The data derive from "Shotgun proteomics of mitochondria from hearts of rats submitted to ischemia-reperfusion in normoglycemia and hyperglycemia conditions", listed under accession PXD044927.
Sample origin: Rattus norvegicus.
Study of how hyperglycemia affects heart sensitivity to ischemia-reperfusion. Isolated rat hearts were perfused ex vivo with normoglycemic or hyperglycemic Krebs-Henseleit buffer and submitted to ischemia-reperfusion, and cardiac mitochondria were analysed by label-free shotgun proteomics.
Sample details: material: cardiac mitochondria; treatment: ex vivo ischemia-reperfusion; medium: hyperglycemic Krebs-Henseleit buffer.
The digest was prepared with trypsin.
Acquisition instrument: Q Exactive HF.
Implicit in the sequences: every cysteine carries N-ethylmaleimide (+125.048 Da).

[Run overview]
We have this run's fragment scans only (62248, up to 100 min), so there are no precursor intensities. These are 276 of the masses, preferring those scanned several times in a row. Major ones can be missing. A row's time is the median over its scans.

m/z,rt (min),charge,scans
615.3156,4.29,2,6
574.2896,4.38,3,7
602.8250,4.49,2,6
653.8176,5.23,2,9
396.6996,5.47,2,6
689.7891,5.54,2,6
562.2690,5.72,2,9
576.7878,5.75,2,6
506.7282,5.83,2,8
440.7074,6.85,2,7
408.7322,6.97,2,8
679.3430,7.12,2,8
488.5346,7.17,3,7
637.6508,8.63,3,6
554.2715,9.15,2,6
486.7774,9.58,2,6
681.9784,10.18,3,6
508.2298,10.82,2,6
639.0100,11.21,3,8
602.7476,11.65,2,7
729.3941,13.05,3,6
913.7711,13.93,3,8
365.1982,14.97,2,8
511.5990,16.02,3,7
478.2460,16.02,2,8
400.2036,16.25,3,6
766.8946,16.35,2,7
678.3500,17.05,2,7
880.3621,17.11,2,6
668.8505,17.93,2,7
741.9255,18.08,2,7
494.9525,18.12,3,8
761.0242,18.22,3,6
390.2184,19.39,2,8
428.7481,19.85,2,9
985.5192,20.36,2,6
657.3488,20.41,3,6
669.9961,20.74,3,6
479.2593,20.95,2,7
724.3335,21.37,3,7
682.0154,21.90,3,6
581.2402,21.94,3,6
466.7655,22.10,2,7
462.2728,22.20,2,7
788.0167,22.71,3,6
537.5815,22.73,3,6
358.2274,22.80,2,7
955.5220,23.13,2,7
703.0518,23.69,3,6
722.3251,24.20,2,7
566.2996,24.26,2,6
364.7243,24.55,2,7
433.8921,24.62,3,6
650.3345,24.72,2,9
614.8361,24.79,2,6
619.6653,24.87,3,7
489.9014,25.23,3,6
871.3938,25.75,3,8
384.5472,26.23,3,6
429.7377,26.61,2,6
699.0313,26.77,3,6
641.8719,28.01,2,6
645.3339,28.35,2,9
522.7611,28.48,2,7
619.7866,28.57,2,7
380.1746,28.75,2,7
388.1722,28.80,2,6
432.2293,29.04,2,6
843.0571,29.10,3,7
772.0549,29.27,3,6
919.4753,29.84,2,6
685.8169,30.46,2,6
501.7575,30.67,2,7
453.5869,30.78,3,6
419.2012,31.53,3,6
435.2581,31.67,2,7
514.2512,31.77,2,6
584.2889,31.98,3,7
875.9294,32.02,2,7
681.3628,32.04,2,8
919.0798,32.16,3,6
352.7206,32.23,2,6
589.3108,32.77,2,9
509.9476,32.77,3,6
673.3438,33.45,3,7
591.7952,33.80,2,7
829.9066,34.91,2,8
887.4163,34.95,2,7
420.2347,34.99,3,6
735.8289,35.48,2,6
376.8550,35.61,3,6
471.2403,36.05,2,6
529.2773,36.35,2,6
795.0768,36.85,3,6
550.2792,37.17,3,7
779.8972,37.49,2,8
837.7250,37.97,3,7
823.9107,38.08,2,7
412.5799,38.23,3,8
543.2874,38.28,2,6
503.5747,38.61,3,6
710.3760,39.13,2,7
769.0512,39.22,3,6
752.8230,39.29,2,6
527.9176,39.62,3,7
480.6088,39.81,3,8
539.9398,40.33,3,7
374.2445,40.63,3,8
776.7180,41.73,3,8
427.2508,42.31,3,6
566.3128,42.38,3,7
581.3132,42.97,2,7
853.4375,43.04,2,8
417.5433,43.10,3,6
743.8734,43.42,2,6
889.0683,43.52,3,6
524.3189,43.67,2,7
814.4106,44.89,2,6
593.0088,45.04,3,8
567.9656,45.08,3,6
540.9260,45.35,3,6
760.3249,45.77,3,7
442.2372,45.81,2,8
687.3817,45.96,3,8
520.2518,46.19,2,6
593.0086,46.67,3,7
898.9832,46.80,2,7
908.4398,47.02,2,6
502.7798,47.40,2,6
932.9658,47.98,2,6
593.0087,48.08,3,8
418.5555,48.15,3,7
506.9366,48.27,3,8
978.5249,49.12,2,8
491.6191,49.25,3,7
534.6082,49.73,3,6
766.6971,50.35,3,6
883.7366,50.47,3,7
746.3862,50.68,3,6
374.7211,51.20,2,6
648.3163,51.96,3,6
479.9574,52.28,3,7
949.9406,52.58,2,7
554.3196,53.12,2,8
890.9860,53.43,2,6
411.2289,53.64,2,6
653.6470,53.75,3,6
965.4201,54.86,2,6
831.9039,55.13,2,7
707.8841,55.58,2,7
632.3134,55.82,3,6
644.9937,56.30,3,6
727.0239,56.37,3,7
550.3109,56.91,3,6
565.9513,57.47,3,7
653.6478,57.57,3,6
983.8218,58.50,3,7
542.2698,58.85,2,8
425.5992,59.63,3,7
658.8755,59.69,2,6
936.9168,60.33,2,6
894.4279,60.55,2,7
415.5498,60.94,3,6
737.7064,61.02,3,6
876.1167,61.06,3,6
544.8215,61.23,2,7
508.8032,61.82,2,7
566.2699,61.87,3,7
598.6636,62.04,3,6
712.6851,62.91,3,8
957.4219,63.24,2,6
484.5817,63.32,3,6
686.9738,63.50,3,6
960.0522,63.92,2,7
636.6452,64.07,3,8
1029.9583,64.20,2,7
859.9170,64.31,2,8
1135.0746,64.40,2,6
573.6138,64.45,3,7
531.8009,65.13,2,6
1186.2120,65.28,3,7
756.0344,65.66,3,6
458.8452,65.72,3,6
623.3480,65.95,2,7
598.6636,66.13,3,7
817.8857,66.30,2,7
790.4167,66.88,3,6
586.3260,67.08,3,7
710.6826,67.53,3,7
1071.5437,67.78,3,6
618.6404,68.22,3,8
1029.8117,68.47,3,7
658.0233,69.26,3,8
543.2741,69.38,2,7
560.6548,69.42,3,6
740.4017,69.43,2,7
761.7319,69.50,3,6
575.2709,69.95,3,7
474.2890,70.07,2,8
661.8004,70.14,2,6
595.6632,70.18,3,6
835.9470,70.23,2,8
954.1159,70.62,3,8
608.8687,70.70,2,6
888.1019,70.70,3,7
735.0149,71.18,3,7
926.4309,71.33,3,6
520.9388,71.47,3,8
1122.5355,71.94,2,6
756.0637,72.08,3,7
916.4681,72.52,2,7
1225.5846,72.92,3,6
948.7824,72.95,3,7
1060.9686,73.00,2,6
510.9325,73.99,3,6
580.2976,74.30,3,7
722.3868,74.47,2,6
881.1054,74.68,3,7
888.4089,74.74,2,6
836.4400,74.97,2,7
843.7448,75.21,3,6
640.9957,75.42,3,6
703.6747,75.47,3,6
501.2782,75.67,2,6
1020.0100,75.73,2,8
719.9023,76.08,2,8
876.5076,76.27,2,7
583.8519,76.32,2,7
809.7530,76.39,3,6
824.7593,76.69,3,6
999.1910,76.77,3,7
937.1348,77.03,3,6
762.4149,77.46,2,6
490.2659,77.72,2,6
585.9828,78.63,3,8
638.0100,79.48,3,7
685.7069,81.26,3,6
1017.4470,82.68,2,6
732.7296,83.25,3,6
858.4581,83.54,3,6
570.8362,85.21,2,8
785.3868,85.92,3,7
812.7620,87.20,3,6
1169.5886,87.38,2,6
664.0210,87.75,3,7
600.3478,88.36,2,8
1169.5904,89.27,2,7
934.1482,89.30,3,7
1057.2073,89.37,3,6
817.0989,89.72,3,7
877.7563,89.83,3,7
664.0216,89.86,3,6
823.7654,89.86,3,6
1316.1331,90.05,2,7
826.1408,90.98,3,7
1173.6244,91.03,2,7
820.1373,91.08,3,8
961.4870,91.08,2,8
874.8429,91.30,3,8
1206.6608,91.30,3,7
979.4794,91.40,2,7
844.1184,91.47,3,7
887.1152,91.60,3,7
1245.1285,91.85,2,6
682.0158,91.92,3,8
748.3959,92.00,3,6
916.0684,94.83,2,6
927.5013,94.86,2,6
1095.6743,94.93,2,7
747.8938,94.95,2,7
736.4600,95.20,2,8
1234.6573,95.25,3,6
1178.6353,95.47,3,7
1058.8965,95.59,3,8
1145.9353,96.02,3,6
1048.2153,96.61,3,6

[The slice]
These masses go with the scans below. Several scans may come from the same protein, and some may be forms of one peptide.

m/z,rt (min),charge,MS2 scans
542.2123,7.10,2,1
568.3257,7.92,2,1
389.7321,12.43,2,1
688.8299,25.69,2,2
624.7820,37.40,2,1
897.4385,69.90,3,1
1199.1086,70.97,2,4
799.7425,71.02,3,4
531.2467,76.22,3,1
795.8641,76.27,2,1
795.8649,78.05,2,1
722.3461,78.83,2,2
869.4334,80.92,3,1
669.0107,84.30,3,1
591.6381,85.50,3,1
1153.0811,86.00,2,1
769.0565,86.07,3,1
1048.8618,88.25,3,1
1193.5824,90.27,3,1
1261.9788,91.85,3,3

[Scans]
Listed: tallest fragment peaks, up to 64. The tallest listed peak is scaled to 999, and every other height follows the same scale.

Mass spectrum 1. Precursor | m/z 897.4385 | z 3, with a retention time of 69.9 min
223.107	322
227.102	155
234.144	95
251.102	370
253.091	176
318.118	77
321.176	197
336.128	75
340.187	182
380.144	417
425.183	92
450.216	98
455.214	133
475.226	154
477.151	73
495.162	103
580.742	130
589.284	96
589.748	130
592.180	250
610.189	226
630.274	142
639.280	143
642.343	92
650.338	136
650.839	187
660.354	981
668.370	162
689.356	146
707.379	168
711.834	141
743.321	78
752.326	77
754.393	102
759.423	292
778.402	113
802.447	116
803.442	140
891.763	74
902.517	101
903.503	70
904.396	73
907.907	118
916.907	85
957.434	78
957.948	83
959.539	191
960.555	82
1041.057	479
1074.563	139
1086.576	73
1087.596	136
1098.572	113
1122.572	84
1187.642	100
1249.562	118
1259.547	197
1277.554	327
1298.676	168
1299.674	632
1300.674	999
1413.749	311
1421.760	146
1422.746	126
Interpretation: ECHDPSDRLVPELDTVVPLESSK, probability 0.99
Source protein: Propionyl-CoA carboxylase beta chain, mitochondrial (Pccb, P07633)
Matched peaks:
  234.144 y2
  321.176 y3
  450.216 y4
  660.354 y6
  759.423 y7
  959.539 y9
  1074.563 y10
  1187.642 y11
  1413.749 y13
  707.379 y13++
  1041.057 y19++
  1098.572 y20++
  778.402 y21+++
  495.162 b3
  610.189 b4
  589.748 b9++
  1277.554 b10
  639.280 b10++
  752.326 b12++
  916.907 b15++
  642.343 y6-H2O
  1298.676 y12-H2O
  1299.674 y12-NH3
  650.338 y12-NH3++
  477.151 b3-H2O
  592.180 b4-H2O
  580.742 b9-H2O++
  1259.547 b10-H2O
  630.274 b10-H2O++
  743.321 b12-H2O++
  907.907 b15-H2O++
  957.434 b16-H2O++
  1249.562 a10
  891.763 precursor-NH3+++
  227.102 int PE
  253.091 int HD
  340.187 int PEL
  455.214 int PELD
  668.370 int PSDRLV
  650.839 y12-NH3++ isotope
  1300.674 y12-NH3 isotope

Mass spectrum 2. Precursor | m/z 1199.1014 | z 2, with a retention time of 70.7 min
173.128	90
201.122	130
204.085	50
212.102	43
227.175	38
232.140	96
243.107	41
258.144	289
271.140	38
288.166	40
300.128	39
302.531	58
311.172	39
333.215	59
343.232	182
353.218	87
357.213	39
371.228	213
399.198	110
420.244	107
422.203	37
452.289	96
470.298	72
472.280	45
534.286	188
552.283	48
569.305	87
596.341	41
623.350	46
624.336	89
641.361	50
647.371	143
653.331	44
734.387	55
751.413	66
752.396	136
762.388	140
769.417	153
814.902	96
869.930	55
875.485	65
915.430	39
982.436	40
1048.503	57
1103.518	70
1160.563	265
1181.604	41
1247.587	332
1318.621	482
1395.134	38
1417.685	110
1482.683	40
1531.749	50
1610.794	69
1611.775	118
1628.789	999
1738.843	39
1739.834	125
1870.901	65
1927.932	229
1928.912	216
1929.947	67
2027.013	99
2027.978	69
Interpretation: TVGIVGNQPNVASGCLDINSSVK, probability 0.90
Source protein: Propionyl-CoA carboxylase beta chain, mitochondrial (Pccb, P07633)
Matched peaks:
  333.215 y3
  420.244 y4
  534.286 y5
  647.371 y6
  762.388 y7
  875.485 y8
  1160.563 y10
  1247.587 y11
  1318.621 y12
  1417.685 y13
  1531.749 y14
  1628.789 y15
  814.902 y15++
  1870.901 y17
  1927.932 y18
  2027.013 y19
  201.122 b2
  258.144 b3
  371.228 b4
  470.298 b5
  641.361 b7
  769.417 b8
  1610.794 y15-H2O
  1611.775 y15-NH3
  1738.843 y16-H2O
  1739.834 y16-NH3
  869.930 y16-H2O++
  353.218 b4-H2O
  452.289 b5-H2O
  623.350 b7-H2O
  624.336 b7-NH3
  751.413 b8-H2O
  752.396 b8-NH3
  173.128 a2
  343.232 a4
  212.102 int PN
  243.107 int NQ
  271.140 int VGN
  300.128 int GNQ
  311.172 int PNV
  399.198 int VGNQ

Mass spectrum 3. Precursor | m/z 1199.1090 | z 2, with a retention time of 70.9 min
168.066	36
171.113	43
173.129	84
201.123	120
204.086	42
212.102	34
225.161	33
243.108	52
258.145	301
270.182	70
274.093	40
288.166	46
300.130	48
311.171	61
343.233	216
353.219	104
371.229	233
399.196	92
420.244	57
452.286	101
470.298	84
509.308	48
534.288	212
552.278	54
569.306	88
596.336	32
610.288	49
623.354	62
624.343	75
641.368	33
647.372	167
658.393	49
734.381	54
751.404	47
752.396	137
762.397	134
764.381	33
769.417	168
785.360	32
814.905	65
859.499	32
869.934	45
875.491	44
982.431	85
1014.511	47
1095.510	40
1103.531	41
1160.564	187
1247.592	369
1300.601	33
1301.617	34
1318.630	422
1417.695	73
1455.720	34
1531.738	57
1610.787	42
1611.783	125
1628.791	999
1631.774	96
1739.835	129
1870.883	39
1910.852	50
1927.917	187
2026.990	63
Same precursor as scan 2 and at about the same time. Shared peaks include scan 2's y12, y13, y14, y15, y15++, y17, y18 and y19.
Interpretation: TVGIVGNQPNVASGCLDINSSVK, probability 0.99
Source protein: Propionyl-CoA carboxylase beta chain, mitochondrial (Pccb, P07633)
Matched peaks:
  420.244 y4
  534.288 y5
  647.372 y6
  762.397 y7
  875.491 y8
  1103.531 y9
  1160.564 y10
  1247.592 y11
  1318.630 y12
  1417.695 y13
  1531.738 y14
  1628.791 y15
  814.905 y15++
  1870.883 y17
  1927.917 y18
  2026.990 y19
  201.123 b2
  258.145 b3
  371.229 b4
  470.298 b5
  641.368 b7
  769.417 b8
  1301.617 y12-NH3
  1610.787 y15-H2O
  1611.783 y15-NH3
  1739.835 y16-NH3
  869.934 y16-H2O++
  353.219 b4-H2O
  452.286 b5-H2O
  509.308 b6-H2O
  623.354 b7-H2O
  751.404 b8-H2O
  752.396 b8-NH3
  173.129 a2
  343.233 a4
  171.113 int GI
  212.102 int PN
  243.108 int NQ
  270.182 int VGI
  300.130 int GNQ
  311.171 int PNV
  399.196 int VGNQ

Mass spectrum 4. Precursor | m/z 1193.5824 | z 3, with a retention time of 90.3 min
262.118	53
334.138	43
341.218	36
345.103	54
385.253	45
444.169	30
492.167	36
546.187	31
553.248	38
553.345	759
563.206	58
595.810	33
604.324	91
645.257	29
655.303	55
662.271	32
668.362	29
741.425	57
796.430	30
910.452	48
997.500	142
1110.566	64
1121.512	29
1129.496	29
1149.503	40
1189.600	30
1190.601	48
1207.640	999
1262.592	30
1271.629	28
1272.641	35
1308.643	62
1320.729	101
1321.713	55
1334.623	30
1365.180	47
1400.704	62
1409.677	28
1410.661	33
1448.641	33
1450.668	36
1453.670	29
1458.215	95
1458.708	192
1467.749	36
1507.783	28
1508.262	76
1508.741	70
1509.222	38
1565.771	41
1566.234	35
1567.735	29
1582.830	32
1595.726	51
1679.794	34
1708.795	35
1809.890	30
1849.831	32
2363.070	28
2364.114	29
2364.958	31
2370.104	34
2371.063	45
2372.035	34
Interpretation: AFDNDVDALCNLREFFNFLPLSNQDPAPIR as its M+2 isotope, probability 0.90
Source protein: a variant or close relative of Propionyl-CoA carboxylase beta chain, mitochondrial (Pccb, P07633)
Matched peaks:
  385.253 y3
  553.345 y5
  668.362 y6
  796.430 y7
  910.452 y8
  997.500 y9
  1110.566 y10
  1207.640 y11
  604.324 y11++
  1320.729 y12
  1308.643 y21++
  1365.180 y22++
  1400.704 y23++
  1458.215 y24++
  1507.783 y25++
  1679.794 y28++
  334.138 b3
  563.206 b5
  662.271 b6
  2370.104 b19
  1190.601 y11-NH3
  595.810 y11-NH3++
  546.187 b5-NH3
  645.257 b6-NH3
  262.118 int FN
  345.103 int DND
  444.169 int DNDV
  492.167 int FDND
  655.303 int PLSNQD
  1458.708 y24++ isotope

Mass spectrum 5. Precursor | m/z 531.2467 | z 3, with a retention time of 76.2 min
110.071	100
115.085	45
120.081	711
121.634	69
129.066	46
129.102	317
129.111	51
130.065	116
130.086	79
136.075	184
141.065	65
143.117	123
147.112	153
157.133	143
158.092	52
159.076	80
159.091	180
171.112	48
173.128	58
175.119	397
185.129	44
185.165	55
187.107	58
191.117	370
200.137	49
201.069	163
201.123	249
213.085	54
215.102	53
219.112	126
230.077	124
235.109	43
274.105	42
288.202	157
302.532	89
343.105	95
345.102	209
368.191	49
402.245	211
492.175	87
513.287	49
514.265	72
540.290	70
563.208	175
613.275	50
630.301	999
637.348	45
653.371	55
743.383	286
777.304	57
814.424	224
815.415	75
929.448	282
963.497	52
Interpretation: AFDNDVDALCNLR as its M+1 isotope, probability 0.99
Source protein: Propionyl-CoA carboxylase beta chain, mitochondrial (Pccb, P07633)
Matched peaks:
  175.119 y1
  288.202 y2
  402.245 y3
  630.301 y4
  743.383 y5
  814.424 y6
  929.448 y7
  219.112 b2
  563.208 b5
  777.304 b7
  158.092 y1-NH3
  613.275 y4-NH3
  191.117 a2
  157.133 int AL-CO
  185.129 int AL
  187.107 int DV-CO
  215.102 int DV
  230.077 int DN
  343.105 int CN
  345.102 int DND
  492.175 int FDND
  120.081 imm(F)

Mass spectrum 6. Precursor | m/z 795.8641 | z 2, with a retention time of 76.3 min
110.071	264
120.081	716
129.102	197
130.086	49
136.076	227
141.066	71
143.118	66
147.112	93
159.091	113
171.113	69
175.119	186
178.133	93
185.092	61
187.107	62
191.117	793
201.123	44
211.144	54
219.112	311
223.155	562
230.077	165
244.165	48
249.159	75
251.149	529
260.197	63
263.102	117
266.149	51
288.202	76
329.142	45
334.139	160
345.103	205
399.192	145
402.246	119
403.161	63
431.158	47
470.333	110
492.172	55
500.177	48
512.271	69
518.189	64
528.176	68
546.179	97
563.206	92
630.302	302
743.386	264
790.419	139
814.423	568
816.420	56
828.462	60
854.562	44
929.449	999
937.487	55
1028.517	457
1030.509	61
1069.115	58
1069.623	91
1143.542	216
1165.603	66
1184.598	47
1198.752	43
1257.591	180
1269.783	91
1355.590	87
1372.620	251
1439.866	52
Interpretation: AFDNDVDALCNLR, probability 0.99
Source protein: Propionyl-CoA carboxylase beta chain, mitochondrial (Pccb, P07633)
Matched peaks:
  175.119 y1
  288.202 y2
  402.246 y3
  630.302 y4
  743.386 y5
  814.423 y6
  929.449 y7
  1028.517 y8
  1143.542 y9
  1257.591 y10
  1372.620 y11
  219.112 b2
  334.139 b3
  563.206 b5
  1355.590 y11-NH3
  431.158 b4-NH3
  546.179 b5-NH3
  191.117 a2
  230.077 int DN
  263.102 int FD
  329.142 int NDV
  345.103 int DND
  492.172 int FDND
  120.081 imm(F)

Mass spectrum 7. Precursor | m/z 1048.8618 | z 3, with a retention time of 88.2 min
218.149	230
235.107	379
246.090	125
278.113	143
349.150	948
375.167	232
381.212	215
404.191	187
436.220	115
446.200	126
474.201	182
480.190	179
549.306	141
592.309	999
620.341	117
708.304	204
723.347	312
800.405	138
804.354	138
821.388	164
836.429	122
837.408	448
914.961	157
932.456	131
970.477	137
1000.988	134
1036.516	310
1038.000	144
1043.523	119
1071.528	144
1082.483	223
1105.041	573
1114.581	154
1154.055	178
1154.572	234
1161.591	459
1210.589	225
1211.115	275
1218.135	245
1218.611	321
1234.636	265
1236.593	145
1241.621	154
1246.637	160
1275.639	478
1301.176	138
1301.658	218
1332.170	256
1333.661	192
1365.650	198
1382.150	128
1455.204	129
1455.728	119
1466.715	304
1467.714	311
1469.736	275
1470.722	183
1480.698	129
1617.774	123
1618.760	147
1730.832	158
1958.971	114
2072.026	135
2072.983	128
Interpretation: AYNMLDIIHAVIDEREFFEIMPNYAK as its M+2 isotope, probability 0.90
Source protein: Propionyl-CoA carboxylase beta chain, mitochondrial (Pccb, P07633)
Matched peaks:
  218.149 y2
  381.212 y3
  592.309 y5
  723.347 y6
  836.429 y7
  837.408 y13++
  1000.988 y16++
  2072.026 y17
  1036.516 y17++
  1105.041 y18++
  1161.591 y19++
  1218.135 y20++
  1275.639 y21++
  1332.170 y22++
  235.107 b2
  349.150 b3
  480.190 b4
  708.304 b6
  821.388 b7
  1071.528 b9
  1241.621 b11
  1469.736 b13
  1154.055 b19++
  1210.589 b20++
  804.354 b7-NH3
  246.090 int NM
  278.113 int YN
  375.167 int PNY
  446.200 int PNYA
  474.201 int NMLD

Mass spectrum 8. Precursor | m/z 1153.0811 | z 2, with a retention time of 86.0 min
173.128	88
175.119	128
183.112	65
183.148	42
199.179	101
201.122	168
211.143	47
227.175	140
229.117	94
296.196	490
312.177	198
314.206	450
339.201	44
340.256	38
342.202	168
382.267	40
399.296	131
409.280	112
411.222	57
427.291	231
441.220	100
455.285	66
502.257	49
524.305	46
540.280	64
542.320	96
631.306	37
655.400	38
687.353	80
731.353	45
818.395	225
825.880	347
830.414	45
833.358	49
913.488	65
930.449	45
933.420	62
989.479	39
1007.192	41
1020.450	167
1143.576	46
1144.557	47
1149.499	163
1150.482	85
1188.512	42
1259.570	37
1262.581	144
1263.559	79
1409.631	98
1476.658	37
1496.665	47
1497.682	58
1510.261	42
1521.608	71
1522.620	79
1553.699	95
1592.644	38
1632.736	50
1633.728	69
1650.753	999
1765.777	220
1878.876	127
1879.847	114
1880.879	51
Interpretation: ISLLLDPGSFLESDMFVEHR, probability 0.99
Source protein: Propionyl-CoA carboxylase beta chain, mitochondrial (Pccb, P07633)
Matched peaks:
  175.119 y1
  312.177 y2
  441.220 y3
  540.280 y4
  687.353 y5
  818.395 y6
  933.420 y7
  1020.450 y8
  1149.499 y9
  1262.581 y10
  1409.631 y11
  1496.665 y12
  1553.699 y13
  1650.753 y14
  825.880 y14++
  1765.777 y15
  1878.876 y16
  201.122 b2
  314.206 b3
  427.291 b4
  655.400 b6
  1632.736 y14-H2O
  1633.728 y14-NH3
  183.112 b2-H2O
  296.196 b3-H2O
  409.280 b4-H2O
  173.128 a2
  399.296 a4
  1144.557 precursor-NH3++
  199.179 int LL-CO
  227.175 int LL
  229.117 int LD
  340.256 int LLL
  342.202 int LLD
  455.285 int LLLD
  631.306 int PGSFLE

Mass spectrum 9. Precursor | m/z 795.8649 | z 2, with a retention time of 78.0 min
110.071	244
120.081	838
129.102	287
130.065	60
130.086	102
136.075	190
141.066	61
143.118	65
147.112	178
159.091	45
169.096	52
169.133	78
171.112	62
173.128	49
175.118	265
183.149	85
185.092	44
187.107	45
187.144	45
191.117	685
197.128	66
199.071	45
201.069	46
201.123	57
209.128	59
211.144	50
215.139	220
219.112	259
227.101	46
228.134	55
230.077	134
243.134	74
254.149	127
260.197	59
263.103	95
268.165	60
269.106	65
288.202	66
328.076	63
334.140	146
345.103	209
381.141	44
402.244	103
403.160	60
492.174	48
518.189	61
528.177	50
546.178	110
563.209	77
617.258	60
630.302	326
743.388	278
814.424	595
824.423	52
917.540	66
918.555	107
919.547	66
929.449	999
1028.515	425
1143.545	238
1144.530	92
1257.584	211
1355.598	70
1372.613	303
The same precursor as scan 6, but 2 min later. The peaks in common include scan 6's y4, y5, y6, y7, y8, y9, y10 and y11.
Interpretation: AFDNDVDALCNLR, probability 0.99
Source protein: Propionyl-CoA carboxylase beta chain, mitochondrial (Pccb, P07633)
Matched peaks:
  175.118 y1
  288.202 y2
  402.244 y3
  630.302 y4
  743.388 y5
  814.424 y6
  929.449 y7
  1028.515 y8
  1143.545 y9
  1257.584 y10
  1372.613 y11
  219.112 b2
  334.140 b3
  563.209 b5
  1355.598 y11-NH3
  546.178 b5-NH3
  191.117 a2
  228.134 int NL
  230.077 int DN
  263.103 int FD
  345.103 int DND
  492.174 int FDND
  120.081 imm(F)

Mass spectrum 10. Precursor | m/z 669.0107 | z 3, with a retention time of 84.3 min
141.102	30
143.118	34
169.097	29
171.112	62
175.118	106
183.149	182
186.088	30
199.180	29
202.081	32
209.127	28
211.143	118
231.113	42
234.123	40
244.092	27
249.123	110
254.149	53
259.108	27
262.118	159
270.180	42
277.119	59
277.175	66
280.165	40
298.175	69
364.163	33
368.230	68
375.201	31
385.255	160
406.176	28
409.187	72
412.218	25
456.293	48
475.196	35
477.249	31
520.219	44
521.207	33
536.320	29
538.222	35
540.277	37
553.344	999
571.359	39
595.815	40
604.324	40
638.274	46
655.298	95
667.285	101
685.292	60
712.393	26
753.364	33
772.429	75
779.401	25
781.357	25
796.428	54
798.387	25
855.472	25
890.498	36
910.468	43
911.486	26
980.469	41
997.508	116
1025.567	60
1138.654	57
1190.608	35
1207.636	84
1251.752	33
Interpretation: EFFNFLPLSNQDPAPIR, probability 0.99
Source protein: a variant or close relative of Propionyl-CoA carboxylase beta chain, mitochondrial (Pccb, P07633)
Matched peaks:
  175.118 y1
  385.255 y3
  456.293 y4
  553.344 y5
  277.175 y5++
  796.428 y7
  910.468 y8
  997.508 y9
  1207.636 y11
  604.324 y11++
  277.119 b2
  538.222 b4
  685.292 b5
  798.387 b6
  368.230 y3-NH3
  536.320 y5-NH3
  779.401 y7-NH3
  980.469 y9-NH3
  1190.608 y11-NH3
  595.815 y11-NH3++
  259.108 b2-H2O
  406.176 b3-H2O
  520.219 b4-H2O
  521.207 b4-NH3
  667.285 b5-H2O
  781.357 b6-NH3
  249.123 a2
  141.102 int PA-CO
  169.097 int PA
  183.149 int LP-CO
  202.081 int SN
  211.143 int LP
  234.123 int FN-CO
  244.092 int QD
  262.118 int FN
  280.165 int PLS-H2O
  298.175 int PLS
  375.201 int NFL
  409.187 int FFN
  412.218 int PLSN
  540.277 int PLSNQ
  655.298 int PLSNQD

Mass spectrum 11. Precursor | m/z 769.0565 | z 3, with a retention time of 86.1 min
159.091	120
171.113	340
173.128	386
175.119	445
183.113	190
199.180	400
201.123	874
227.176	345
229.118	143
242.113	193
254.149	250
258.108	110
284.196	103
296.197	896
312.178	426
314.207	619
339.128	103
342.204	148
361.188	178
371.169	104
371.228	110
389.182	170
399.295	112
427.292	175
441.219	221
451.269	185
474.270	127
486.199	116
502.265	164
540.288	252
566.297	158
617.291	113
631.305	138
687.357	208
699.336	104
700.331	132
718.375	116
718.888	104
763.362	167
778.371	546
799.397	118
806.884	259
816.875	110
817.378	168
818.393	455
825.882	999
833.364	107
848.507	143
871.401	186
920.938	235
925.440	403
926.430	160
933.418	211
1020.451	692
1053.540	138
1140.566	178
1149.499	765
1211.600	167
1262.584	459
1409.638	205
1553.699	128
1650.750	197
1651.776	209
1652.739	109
The same neutral mass as scan 8, at another charge and at about the same time. Recurring here: scan 8's y7, y8, y9, y10, y11, y13, y14 and y14++.
Interpretation: ISLLLDPGSFLESDMFVEHR, probability 0.99
Source protein: Propionyl-CoA carboxylase beta chain, mitochondrial (Pccb, P07633)
Matched peaks:
  175.119 y1
  312.178 y2
  441.219 y3
  540.288 y4
  687.357 y5
  818.393 y6
  933.418 y7
  1020.451 y8
  1149.499 y9
  1262.584 y10
  1409.638 y11
  1553.699 y13
  1650.750 y14
  825.882 y14++
  201.123 b2
  314.207 b3
  427.292 b4
  816.875 y14-H2O++
  817.378 y14-NH3++
  183.113 b2-H2O
  296.197 b3-H2O
  173.128 a2
  399.295 a4
  199.180 int LL-CO
  227.176 int LL
  229.118 int LD
  242.113 int PGS
  342.204 int LLD
  389.182 int PGSF
  502.265 int PGSFL
  631.305 int PGSFLE

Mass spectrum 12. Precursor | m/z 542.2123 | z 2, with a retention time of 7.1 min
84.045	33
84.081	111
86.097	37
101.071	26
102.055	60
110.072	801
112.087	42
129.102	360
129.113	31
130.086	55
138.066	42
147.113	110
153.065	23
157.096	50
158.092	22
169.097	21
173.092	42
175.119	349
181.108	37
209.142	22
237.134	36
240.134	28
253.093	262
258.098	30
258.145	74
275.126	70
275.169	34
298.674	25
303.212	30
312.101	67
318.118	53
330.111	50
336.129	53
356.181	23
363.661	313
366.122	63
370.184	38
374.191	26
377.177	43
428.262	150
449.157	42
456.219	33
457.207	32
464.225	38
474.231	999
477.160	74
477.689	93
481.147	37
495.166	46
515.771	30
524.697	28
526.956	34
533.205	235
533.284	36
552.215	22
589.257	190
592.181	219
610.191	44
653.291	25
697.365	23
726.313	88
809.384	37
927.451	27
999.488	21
Interpretation: ECHDPSDR, probability 0.99
Source protein: Propionyl-CoA carboxylase beta chain, mitochondrial (Pccb, P07633)
Matched peaks:
  175.119 y1
  377.177 y3
  474.231 y4
  589.257 y5
  726.313 y6
  363.661 y6++
  477.689 y7++
  495.166 b3
  610.191 b4
  158.092 y1-NH3
  456.219 y4-H2O
  457.207 y4-NH3
  477.160 b3-H2O
  592.181 b4-H2O
  102.055 a1
  330.111 a2
  533.205 precursor-H2O++
  253.093 int HD
  366.122 int CH
  481.147 int CHD
  84.045 imm(E-H2O)
  110.072 imm(H)
  112.087 imm(R-NH3)
  129.113 imm(R)

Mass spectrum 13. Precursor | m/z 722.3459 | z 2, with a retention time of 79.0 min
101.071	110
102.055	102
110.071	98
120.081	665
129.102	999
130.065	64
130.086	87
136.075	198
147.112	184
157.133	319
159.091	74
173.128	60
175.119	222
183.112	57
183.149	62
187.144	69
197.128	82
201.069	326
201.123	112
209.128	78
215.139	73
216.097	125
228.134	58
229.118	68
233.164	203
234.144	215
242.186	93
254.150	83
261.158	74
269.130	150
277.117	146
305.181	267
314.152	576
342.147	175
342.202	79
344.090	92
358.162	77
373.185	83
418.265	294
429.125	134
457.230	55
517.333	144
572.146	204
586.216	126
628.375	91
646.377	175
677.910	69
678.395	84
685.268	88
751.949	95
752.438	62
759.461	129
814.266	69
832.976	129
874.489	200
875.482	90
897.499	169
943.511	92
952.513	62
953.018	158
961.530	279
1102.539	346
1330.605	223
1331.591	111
Interpretation: ICCDLEVLASK, probability 0.99
Source protein: Propionyl-CoA carboxylase beta chain, mitochondrial (Pccb, P07633)
Matched peaks:
  147.112 y1
  234.144 y2
  305.181 y3
  418.265 y4
  517.333 y5
  646.377 y6
  759.461 y7
  874.489 y8
  1102.539 y9
  1330.605 y10
  342.147 b2
  129.102 y1-H2O
  130.086 y1-NH3
  314.152 a2
  342.202 int LEV
  358.162 int DLE
  457.230 int DLEV
  572.146 int CCD
  586.216 int CDLE
  102.055 imm(E)

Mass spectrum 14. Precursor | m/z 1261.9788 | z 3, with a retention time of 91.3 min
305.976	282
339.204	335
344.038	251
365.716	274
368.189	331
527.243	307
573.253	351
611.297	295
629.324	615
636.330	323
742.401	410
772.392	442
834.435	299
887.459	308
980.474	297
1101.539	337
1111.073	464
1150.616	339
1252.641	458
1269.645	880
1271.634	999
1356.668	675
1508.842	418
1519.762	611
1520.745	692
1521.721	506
Interpretation: NVTASGVIPQISLIMGPCAGGAVYSPALTDFTFMVK as its M+3 isotope, probability 0.55
Source protein: Propionyl-CoA carboxylase beta chain, mitochondrial (Pccb, P07633), if the peptide is right
Matched peaks:
  772.392 y6
  1101.539 y9
  1269.645 y11
  1356.668 y12
  1519.762 y13
  629.324 b7
  742.401 b8
  1252.641 y11-NH3
  368.189 b4-H2O
  1150.616 b12-NH3

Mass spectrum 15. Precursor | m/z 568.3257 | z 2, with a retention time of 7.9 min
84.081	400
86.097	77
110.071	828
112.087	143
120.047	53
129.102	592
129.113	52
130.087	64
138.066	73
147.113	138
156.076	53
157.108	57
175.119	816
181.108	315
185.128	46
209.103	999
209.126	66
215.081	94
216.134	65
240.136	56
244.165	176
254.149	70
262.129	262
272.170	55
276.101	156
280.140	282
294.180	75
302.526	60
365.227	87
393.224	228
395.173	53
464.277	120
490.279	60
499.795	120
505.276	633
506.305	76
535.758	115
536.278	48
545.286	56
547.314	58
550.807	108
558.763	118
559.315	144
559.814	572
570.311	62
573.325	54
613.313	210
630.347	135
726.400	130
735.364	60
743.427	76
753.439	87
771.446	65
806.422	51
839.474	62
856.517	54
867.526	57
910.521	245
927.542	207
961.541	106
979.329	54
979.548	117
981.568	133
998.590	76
Interpretation: HAALLGGGQRR, probability 0.99
Source protein: Propionyl-CoA carboxylase beta chain, mitochondrial (Pccb, P07633)
Matched peaks:
  175.119 y1
  573.325 y5
  630.347 y6
  743.427 y7
  856.517 y8
  927.542 y9
  464.277 y9++
  998.590 y10
  499.795 y10++
  209.103 b2
  280.140 b3
  393.224 b4
  506.305 b5
  961.541 b10
  157.108 y1-H2O
  613.313 y6-NH3
  726.400 y7-NH3
  839.474 y8-NH3
  910.521 y9-NH3
  981.568 y10-NH3
  262.129 b3-H2O
  181.108 a2
  365.227 a4
  559.315 precursor-H2O++
  559.814 precursor-NH3++
  185.128 int AL
  86.097 imm(L/I)
  110.071 imm(H)
  112.087 imm(R-NH3)
  129.113 imm(R)

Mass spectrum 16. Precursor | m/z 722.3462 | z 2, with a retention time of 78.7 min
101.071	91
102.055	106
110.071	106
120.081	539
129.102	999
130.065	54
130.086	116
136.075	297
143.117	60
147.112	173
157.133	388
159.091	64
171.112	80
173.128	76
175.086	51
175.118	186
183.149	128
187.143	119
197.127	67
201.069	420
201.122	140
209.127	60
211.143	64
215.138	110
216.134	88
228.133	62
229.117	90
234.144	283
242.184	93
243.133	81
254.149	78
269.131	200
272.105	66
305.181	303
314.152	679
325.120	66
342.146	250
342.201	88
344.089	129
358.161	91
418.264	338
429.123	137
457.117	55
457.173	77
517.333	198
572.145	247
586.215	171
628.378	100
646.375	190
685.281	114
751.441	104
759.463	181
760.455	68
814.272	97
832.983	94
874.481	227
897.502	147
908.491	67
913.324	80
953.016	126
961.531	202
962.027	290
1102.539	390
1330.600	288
The same precursor as scan 13 and at about the same time. The peaks in common include that scan's y3, y4, y5, y6, y7, y8, y9 and y10.
Interpretation: ICCDLEVLASK, probability 0.99
Source protein: Propionyl-CoA carboxylase beta chain, mitochondrial (Pccb, P07633)
Matched peaks:
  147.112 y1
  234.144 y2
  305.181 y3
  418.264 y4
  517.333 y5
  646.375 y6
  759.463 y7
  874.481 y8
  1102.539 y9
  1330.600 y10
  342.146 b2
  129.102 y1-H2O
  130.086 y1-NH3
  216.134 y2-H2O
  314.152 a2
  342.201 int LEV
  358.161 int DLE
  457.173 int CDL
  572.145 int CCD
  586.215 int CDLE
  102.055 imm(E)

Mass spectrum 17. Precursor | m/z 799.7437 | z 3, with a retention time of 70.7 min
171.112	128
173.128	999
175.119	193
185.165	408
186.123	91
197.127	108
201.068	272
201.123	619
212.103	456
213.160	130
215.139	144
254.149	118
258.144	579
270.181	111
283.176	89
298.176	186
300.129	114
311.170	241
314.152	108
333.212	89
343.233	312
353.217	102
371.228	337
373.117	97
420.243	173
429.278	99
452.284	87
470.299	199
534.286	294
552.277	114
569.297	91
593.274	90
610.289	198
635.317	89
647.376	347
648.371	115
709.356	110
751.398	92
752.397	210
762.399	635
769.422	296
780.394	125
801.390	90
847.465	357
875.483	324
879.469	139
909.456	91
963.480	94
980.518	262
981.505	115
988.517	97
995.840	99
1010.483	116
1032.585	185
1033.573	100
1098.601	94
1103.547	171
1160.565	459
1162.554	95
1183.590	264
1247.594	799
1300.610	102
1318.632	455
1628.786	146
The same neutral mass as scan 3, at another charge and at about the same time. Recurring here: scan 3's y6, y7, y8, y9, y10, y11, y12 and y15.
Interpretation: TVGIVGNQPNVASGCLDINSSVK, probability 0.99
Source protein: Propionyl-CoA carboxylase beta chain, mitochondrial (Pccb, P07633)
Matched peaks:
  333.212 y3
  420.243 y4
  534.286 y5
  647.376 y6
  762.399 y7
  875.483 y8
  1103.547 y9
  552.277 y9++
  1160.565 y10
  1247.594 y11
  1318.632 y12
  709.356 y13++
  1628.786 y15
  201.123 b2
  258.144 b3
  371.228 b4
  470.299 b5
  769.422 b8
  980.518 b10
  1300.610 y12-H2O
  353.217 b4-H2O
  452.284 b5-H2O
  751.398 b8-H2O
  752.397 b8-NH3
  963.480 b10-NH3
  173.128 a2
  343.233 a4
  171.112 int GI
  185.165 int IV-CO
  212.103 int PN
  213.160 int IV
  270.181 int VGI
  300.129 int GNQ
  311.170 int PNV
  373.117 int SGC

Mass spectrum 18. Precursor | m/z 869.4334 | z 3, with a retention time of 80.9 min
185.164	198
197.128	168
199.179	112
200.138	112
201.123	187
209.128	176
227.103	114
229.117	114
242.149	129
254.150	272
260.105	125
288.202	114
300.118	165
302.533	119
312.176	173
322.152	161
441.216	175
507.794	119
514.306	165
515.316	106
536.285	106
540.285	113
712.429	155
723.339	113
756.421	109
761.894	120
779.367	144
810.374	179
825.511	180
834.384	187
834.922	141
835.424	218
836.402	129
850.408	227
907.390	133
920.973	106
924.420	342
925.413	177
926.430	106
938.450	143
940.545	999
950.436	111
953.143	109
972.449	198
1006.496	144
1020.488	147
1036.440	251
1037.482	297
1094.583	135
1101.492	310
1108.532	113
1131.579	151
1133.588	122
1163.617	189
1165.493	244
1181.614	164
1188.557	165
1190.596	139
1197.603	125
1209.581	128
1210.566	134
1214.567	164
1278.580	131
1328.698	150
Compared with scan 11, the neutral mass is about 301.13 Da heavier. Shared peaks include scan 11's y2, y3 and y4.
Interpretation: ERISLLLDPGSFLESDM(+15.99)FVEHR, probability 0.90
Source protein: Propionyl-CoA carboxylase beta chain, mitochondrial (Pccb, P07633)
Matched peaks:
  312.176 y2
  441.216 y3
  540.285 y4
  834.384 y6
  1036.440 y8
  1165.493 y9
  1278.580 y10
  712.429 b6
  825.511 b7
  940.545 b8
  1328.698 b12
  972.449 y8-CH4SO
  1101.492 y9-CH4SO
  1214.567 y10-CH4SO
  1163.617 b11-H2O

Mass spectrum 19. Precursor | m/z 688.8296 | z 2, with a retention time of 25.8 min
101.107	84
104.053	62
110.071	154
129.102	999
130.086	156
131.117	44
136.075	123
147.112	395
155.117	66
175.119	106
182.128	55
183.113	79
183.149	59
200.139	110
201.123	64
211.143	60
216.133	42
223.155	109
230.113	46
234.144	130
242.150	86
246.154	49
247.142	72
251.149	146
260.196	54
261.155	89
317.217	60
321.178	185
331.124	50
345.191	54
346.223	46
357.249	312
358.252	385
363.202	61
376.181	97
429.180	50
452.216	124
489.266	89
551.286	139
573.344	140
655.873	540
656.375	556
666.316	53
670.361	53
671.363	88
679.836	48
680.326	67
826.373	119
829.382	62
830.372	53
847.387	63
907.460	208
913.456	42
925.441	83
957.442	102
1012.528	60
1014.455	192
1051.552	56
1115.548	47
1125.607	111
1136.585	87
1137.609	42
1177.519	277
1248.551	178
Interpretation: KAYGGAYDVMSSK, probability 0.99
Source protein: Propionyl-CoA carboxylase beta chain, mitochondrial (Pccb, P07633)
Matched peaks:
  147.112 y1
  234.144 y2
  321.178 y3
  452.216 y4
  551.286 y5
  666.316 y6
  829.382 y7
  957.442 y9
  1014.455 y10
  1177.519 y11
  1248.551 y12
  200.139 b2
  363.202 b3
  826.373 b8
  925.441 b9
  129.102 y1-H2O
  130.086 y1-NH3
  216.133 y2-H2O
  182.128 b2-H2O
  183.113 b2-NH3
  345.191 b3-H2O
  101.107 a1
  104.053 imm(M)
  136.075 imm(Y)

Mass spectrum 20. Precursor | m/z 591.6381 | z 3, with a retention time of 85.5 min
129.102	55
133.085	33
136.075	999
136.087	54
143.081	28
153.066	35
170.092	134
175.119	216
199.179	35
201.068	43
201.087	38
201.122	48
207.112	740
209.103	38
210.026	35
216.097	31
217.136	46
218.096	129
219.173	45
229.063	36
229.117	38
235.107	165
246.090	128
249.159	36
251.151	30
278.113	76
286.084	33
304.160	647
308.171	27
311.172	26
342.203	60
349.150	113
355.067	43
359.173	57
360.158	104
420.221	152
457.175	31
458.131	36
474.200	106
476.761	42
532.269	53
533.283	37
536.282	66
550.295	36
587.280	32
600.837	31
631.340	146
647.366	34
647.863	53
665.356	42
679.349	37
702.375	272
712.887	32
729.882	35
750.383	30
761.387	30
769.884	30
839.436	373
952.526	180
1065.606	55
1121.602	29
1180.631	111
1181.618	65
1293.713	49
Interpretation: AYNMLDIIHAVIDER, probability 0.99
Source protein: Propionyl-CoA carboxylase beta chain, mitochondrial (Pccb, P07633)
Matched peaks:
  175.119 y1
  304.160 y2
  532.269 y4
  631.340 y5
  702.375 y6
  839.436 y7
  420.221 y7++
  952.526 y8
  476.761 y8++
  1065.606 y9
  1180.631 y10
  1293.713 y11
  647.366 y11++
  712.887 y12++
  235.107 b2
  349.150 b3
  761.387 y13-NH3++
  207.112 a2
  201.122 int LD-CO
  209.103 int HA
  218.096 int NM-CO
  229.117 int LD
  246.090 int NM
  251.151 int IH
  278.113 int YN
  308.171 int HAV
  342.203 int LDI
  359.173 int NML
  360.158 int MLD
  474.200 int NMLD
  136.075 imm(Y)
  647.863 y11++ isotope

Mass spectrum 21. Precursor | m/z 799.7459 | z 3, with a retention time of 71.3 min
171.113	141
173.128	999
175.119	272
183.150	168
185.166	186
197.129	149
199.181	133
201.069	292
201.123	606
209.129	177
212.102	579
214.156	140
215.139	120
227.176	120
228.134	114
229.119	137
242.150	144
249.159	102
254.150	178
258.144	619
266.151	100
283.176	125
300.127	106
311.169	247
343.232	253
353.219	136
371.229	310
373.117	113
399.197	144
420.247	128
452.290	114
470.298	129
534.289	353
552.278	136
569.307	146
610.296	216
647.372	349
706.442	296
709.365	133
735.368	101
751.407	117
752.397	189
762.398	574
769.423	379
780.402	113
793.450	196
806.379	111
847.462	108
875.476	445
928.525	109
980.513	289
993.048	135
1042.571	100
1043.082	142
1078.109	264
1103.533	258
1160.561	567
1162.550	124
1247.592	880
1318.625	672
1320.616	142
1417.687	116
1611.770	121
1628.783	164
Same precursor as scan 17. The peaks in common include scan 17's y8, y9, y9++, y10, y11, y12, y13++ and y15.
Interpretation: TVGIVGNQPNVASGCLDINSSVK, probability 0.90
Source protein: Propionyl-CoA carboxylase beta chain, mitochondrial (Pccb, P07633)
Matched peaks:
  420.247 y4
  534.289 y5
  647.372 y6
  762.398 y7
  875.476 y8
  1103.533 y9
  552.278 y9++
  1160.561 y10
  1247.592 y11
  1318.625 y12
  1417.687 y13
  709.365 y13++
  1628.783 y15
  201.123 b2
  258.144 b3
  371.229 b4
  470.298 b5
  769.423 b8
  980.513 b10
  1611.770 y15-NH3
  806.379 y15-NH3++
  353.219 b4-H2O
  452.290 b5-H2O
  751.407 b8-H2O
  752.397 b8-NH3
  173.128 a2
  343.232 a4
  171.113 int GI
  212.102 int PN
  228.134 int IN
  229.119 int LD
  300.127 int GNQ
  311.169 int PNV
  373.117 int SGC
  399.197 int VGNQ

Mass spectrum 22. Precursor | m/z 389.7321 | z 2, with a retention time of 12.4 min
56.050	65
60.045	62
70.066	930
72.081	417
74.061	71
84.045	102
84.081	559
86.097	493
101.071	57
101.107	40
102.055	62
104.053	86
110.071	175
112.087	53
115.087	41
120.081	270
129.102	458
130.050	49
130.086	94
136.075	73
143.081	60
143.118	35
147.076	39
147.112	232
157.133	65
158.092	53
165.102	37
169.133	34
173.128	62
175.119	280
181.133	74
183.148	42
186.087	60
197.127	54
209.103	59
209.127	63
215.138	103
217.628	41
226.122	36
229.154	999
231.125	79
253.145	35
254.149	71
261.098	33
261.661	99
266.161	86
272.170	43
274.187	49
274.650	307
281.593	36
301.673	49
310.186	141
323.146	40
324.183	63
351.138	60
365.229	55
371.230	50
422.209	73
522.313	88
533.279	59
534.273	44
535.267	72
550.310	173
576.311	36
Interpretation: KHANVPL, probability 0.90
Source protein: Propionyl-CoA carboxylase beta chain, mitochondrial (Pccb, P07633)
Matched peaks:
  229.154 y2
  266.161 b2
  226.122 b4++
  550.310 b5
  324.183 b6++
  533.279 b5-NH3
  101.107 a1
  522.313 a5
  158.092 int AN-CO
  169.133 int VP-CO
  186.087 int AN
  197.127 int VP
  209.103 int HA
  323.146 int HAN
  70.066 imm(P)
  72.081 imm(V)
  84.081 imm(K-NH3)
  86.097 imm(L/I)
  110.071 imm(H)

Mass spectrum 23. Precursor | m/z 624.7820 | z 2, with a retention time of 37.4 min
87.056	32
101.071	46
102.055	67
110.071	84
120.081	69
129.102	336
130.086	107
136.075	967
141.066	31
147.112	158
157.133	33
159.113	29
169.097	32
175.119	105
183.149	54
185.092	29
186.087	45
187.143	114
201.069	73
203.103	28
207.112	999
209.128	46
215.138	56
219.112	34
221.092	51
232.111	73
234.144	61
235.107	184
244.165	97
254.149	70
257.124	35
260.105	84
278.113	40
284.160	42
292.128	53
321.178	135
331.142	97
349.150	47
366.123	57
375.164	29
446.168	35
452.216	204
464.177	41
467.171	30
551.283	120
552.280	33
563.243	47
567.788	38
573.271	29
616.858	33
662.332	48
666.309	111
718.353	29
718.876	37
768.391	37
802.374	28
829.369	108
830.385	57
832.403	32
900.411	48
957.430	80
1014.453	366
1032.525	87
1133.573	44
Compared with scan 19, this peptide measures about 128.10 Da lighter. The peaks in common include scan 19's y2, y3, y4, y5, y6, y7, y9 and y10. Shifted by that mass: scan 19's b3 to 235.107 (b2 here).
Interpretation: AYGGAYDVMSSK, probability 0.99
Source protein: Propionyl-CoA carboxylase beta chain, mitochondrial (Pccb, P07633)
Matched peaks:
  147.112 y1
  234.144 y2
  321.178 y3
  452.216 y4
  551.283 y5
  666.309 y6
  829.369 y7
  900.411 y8
  957.430 y9
  1014.453 y10
  235.107 b2
  292.128 b3
  349.150 b4
  129.102 y1-H2O
  130.086 y1-NH3
  331.142 b4-H2O
  207.112 a2
  186.087 int GGA
  221.092 int YG
  278.113 int YGG
  136.075 imm(Y)

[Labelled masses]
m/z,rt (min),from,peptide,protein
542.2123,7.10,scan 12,ECHDPSDR,Pccb
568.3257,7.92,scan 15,HAALLGGGQRR,Pccb
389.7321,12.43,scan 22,KHANVPL,Pccb
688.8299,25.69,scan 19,KAYGGAYDVMSSK,Pccb
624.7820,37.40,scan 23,AYGGAYDVMSSK,Pccb
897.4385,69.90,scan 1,ECHDPSDRLVPELDTVVPLESSK,Pccb
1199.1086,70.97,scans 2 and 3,TVGIVGNQPNVASGCLDINSSVK,Pccb
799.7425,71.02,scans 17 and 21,TVGIVGNQPNVASGCLDINSSVK,Pccb
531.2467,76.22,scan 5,AFDNDVDALCNLR as its M+1 isotope,Pccb
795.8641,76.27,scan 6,AFDNDVDALCNLR,Pccb
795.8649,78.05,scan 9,AFDNDVDALCNLR,Pccb
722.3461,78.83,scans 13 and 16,ICCDLEVLASK,Pccb
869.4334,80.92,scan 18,ERISLLLDPGSFLESDM(+15.99)FVEHR,Pccb
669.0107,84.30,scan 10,EFFNFLPLSNQDPAPIR,a variant or close relative of Pccb
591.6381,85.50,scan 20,AYNMLDIIHAVIDER,Pccb
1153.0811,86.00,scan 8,ISLLLDPGSFLESDMFVEHR,Pccb
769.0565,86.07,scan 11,ISLLLDPGSFLESDMFVEHR,Pccb
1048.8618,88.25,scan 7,AYNMLDIIHAVIDEREFFEIMPNYAK as its M+2 isotope,Pccb
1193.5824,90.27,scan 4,AFDNDVDALCNLREFFNFLPLSNQDPAPIR as its M+2 isotope,a variant or close relative of Pccb
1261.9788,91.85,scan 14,NVTASGVIPQISLIMGPCAGGAVYSPALTDFTFMVK as its M+3 isotope (uncertain),"Pccb, if the peptide is right"

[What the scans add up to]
- Scans 1, 2, 3, 4, 5, 6, 7, 8, 9, 10, 11, 12, 13, 15, 16, 17, 18, 19, 20, 21, 22 and 23: 15 peptides of Propionyl-CoA carboxylase beta chain, mitochondrial (Pccb, P07633) or of its close relatives. Scan 14 may belong here too.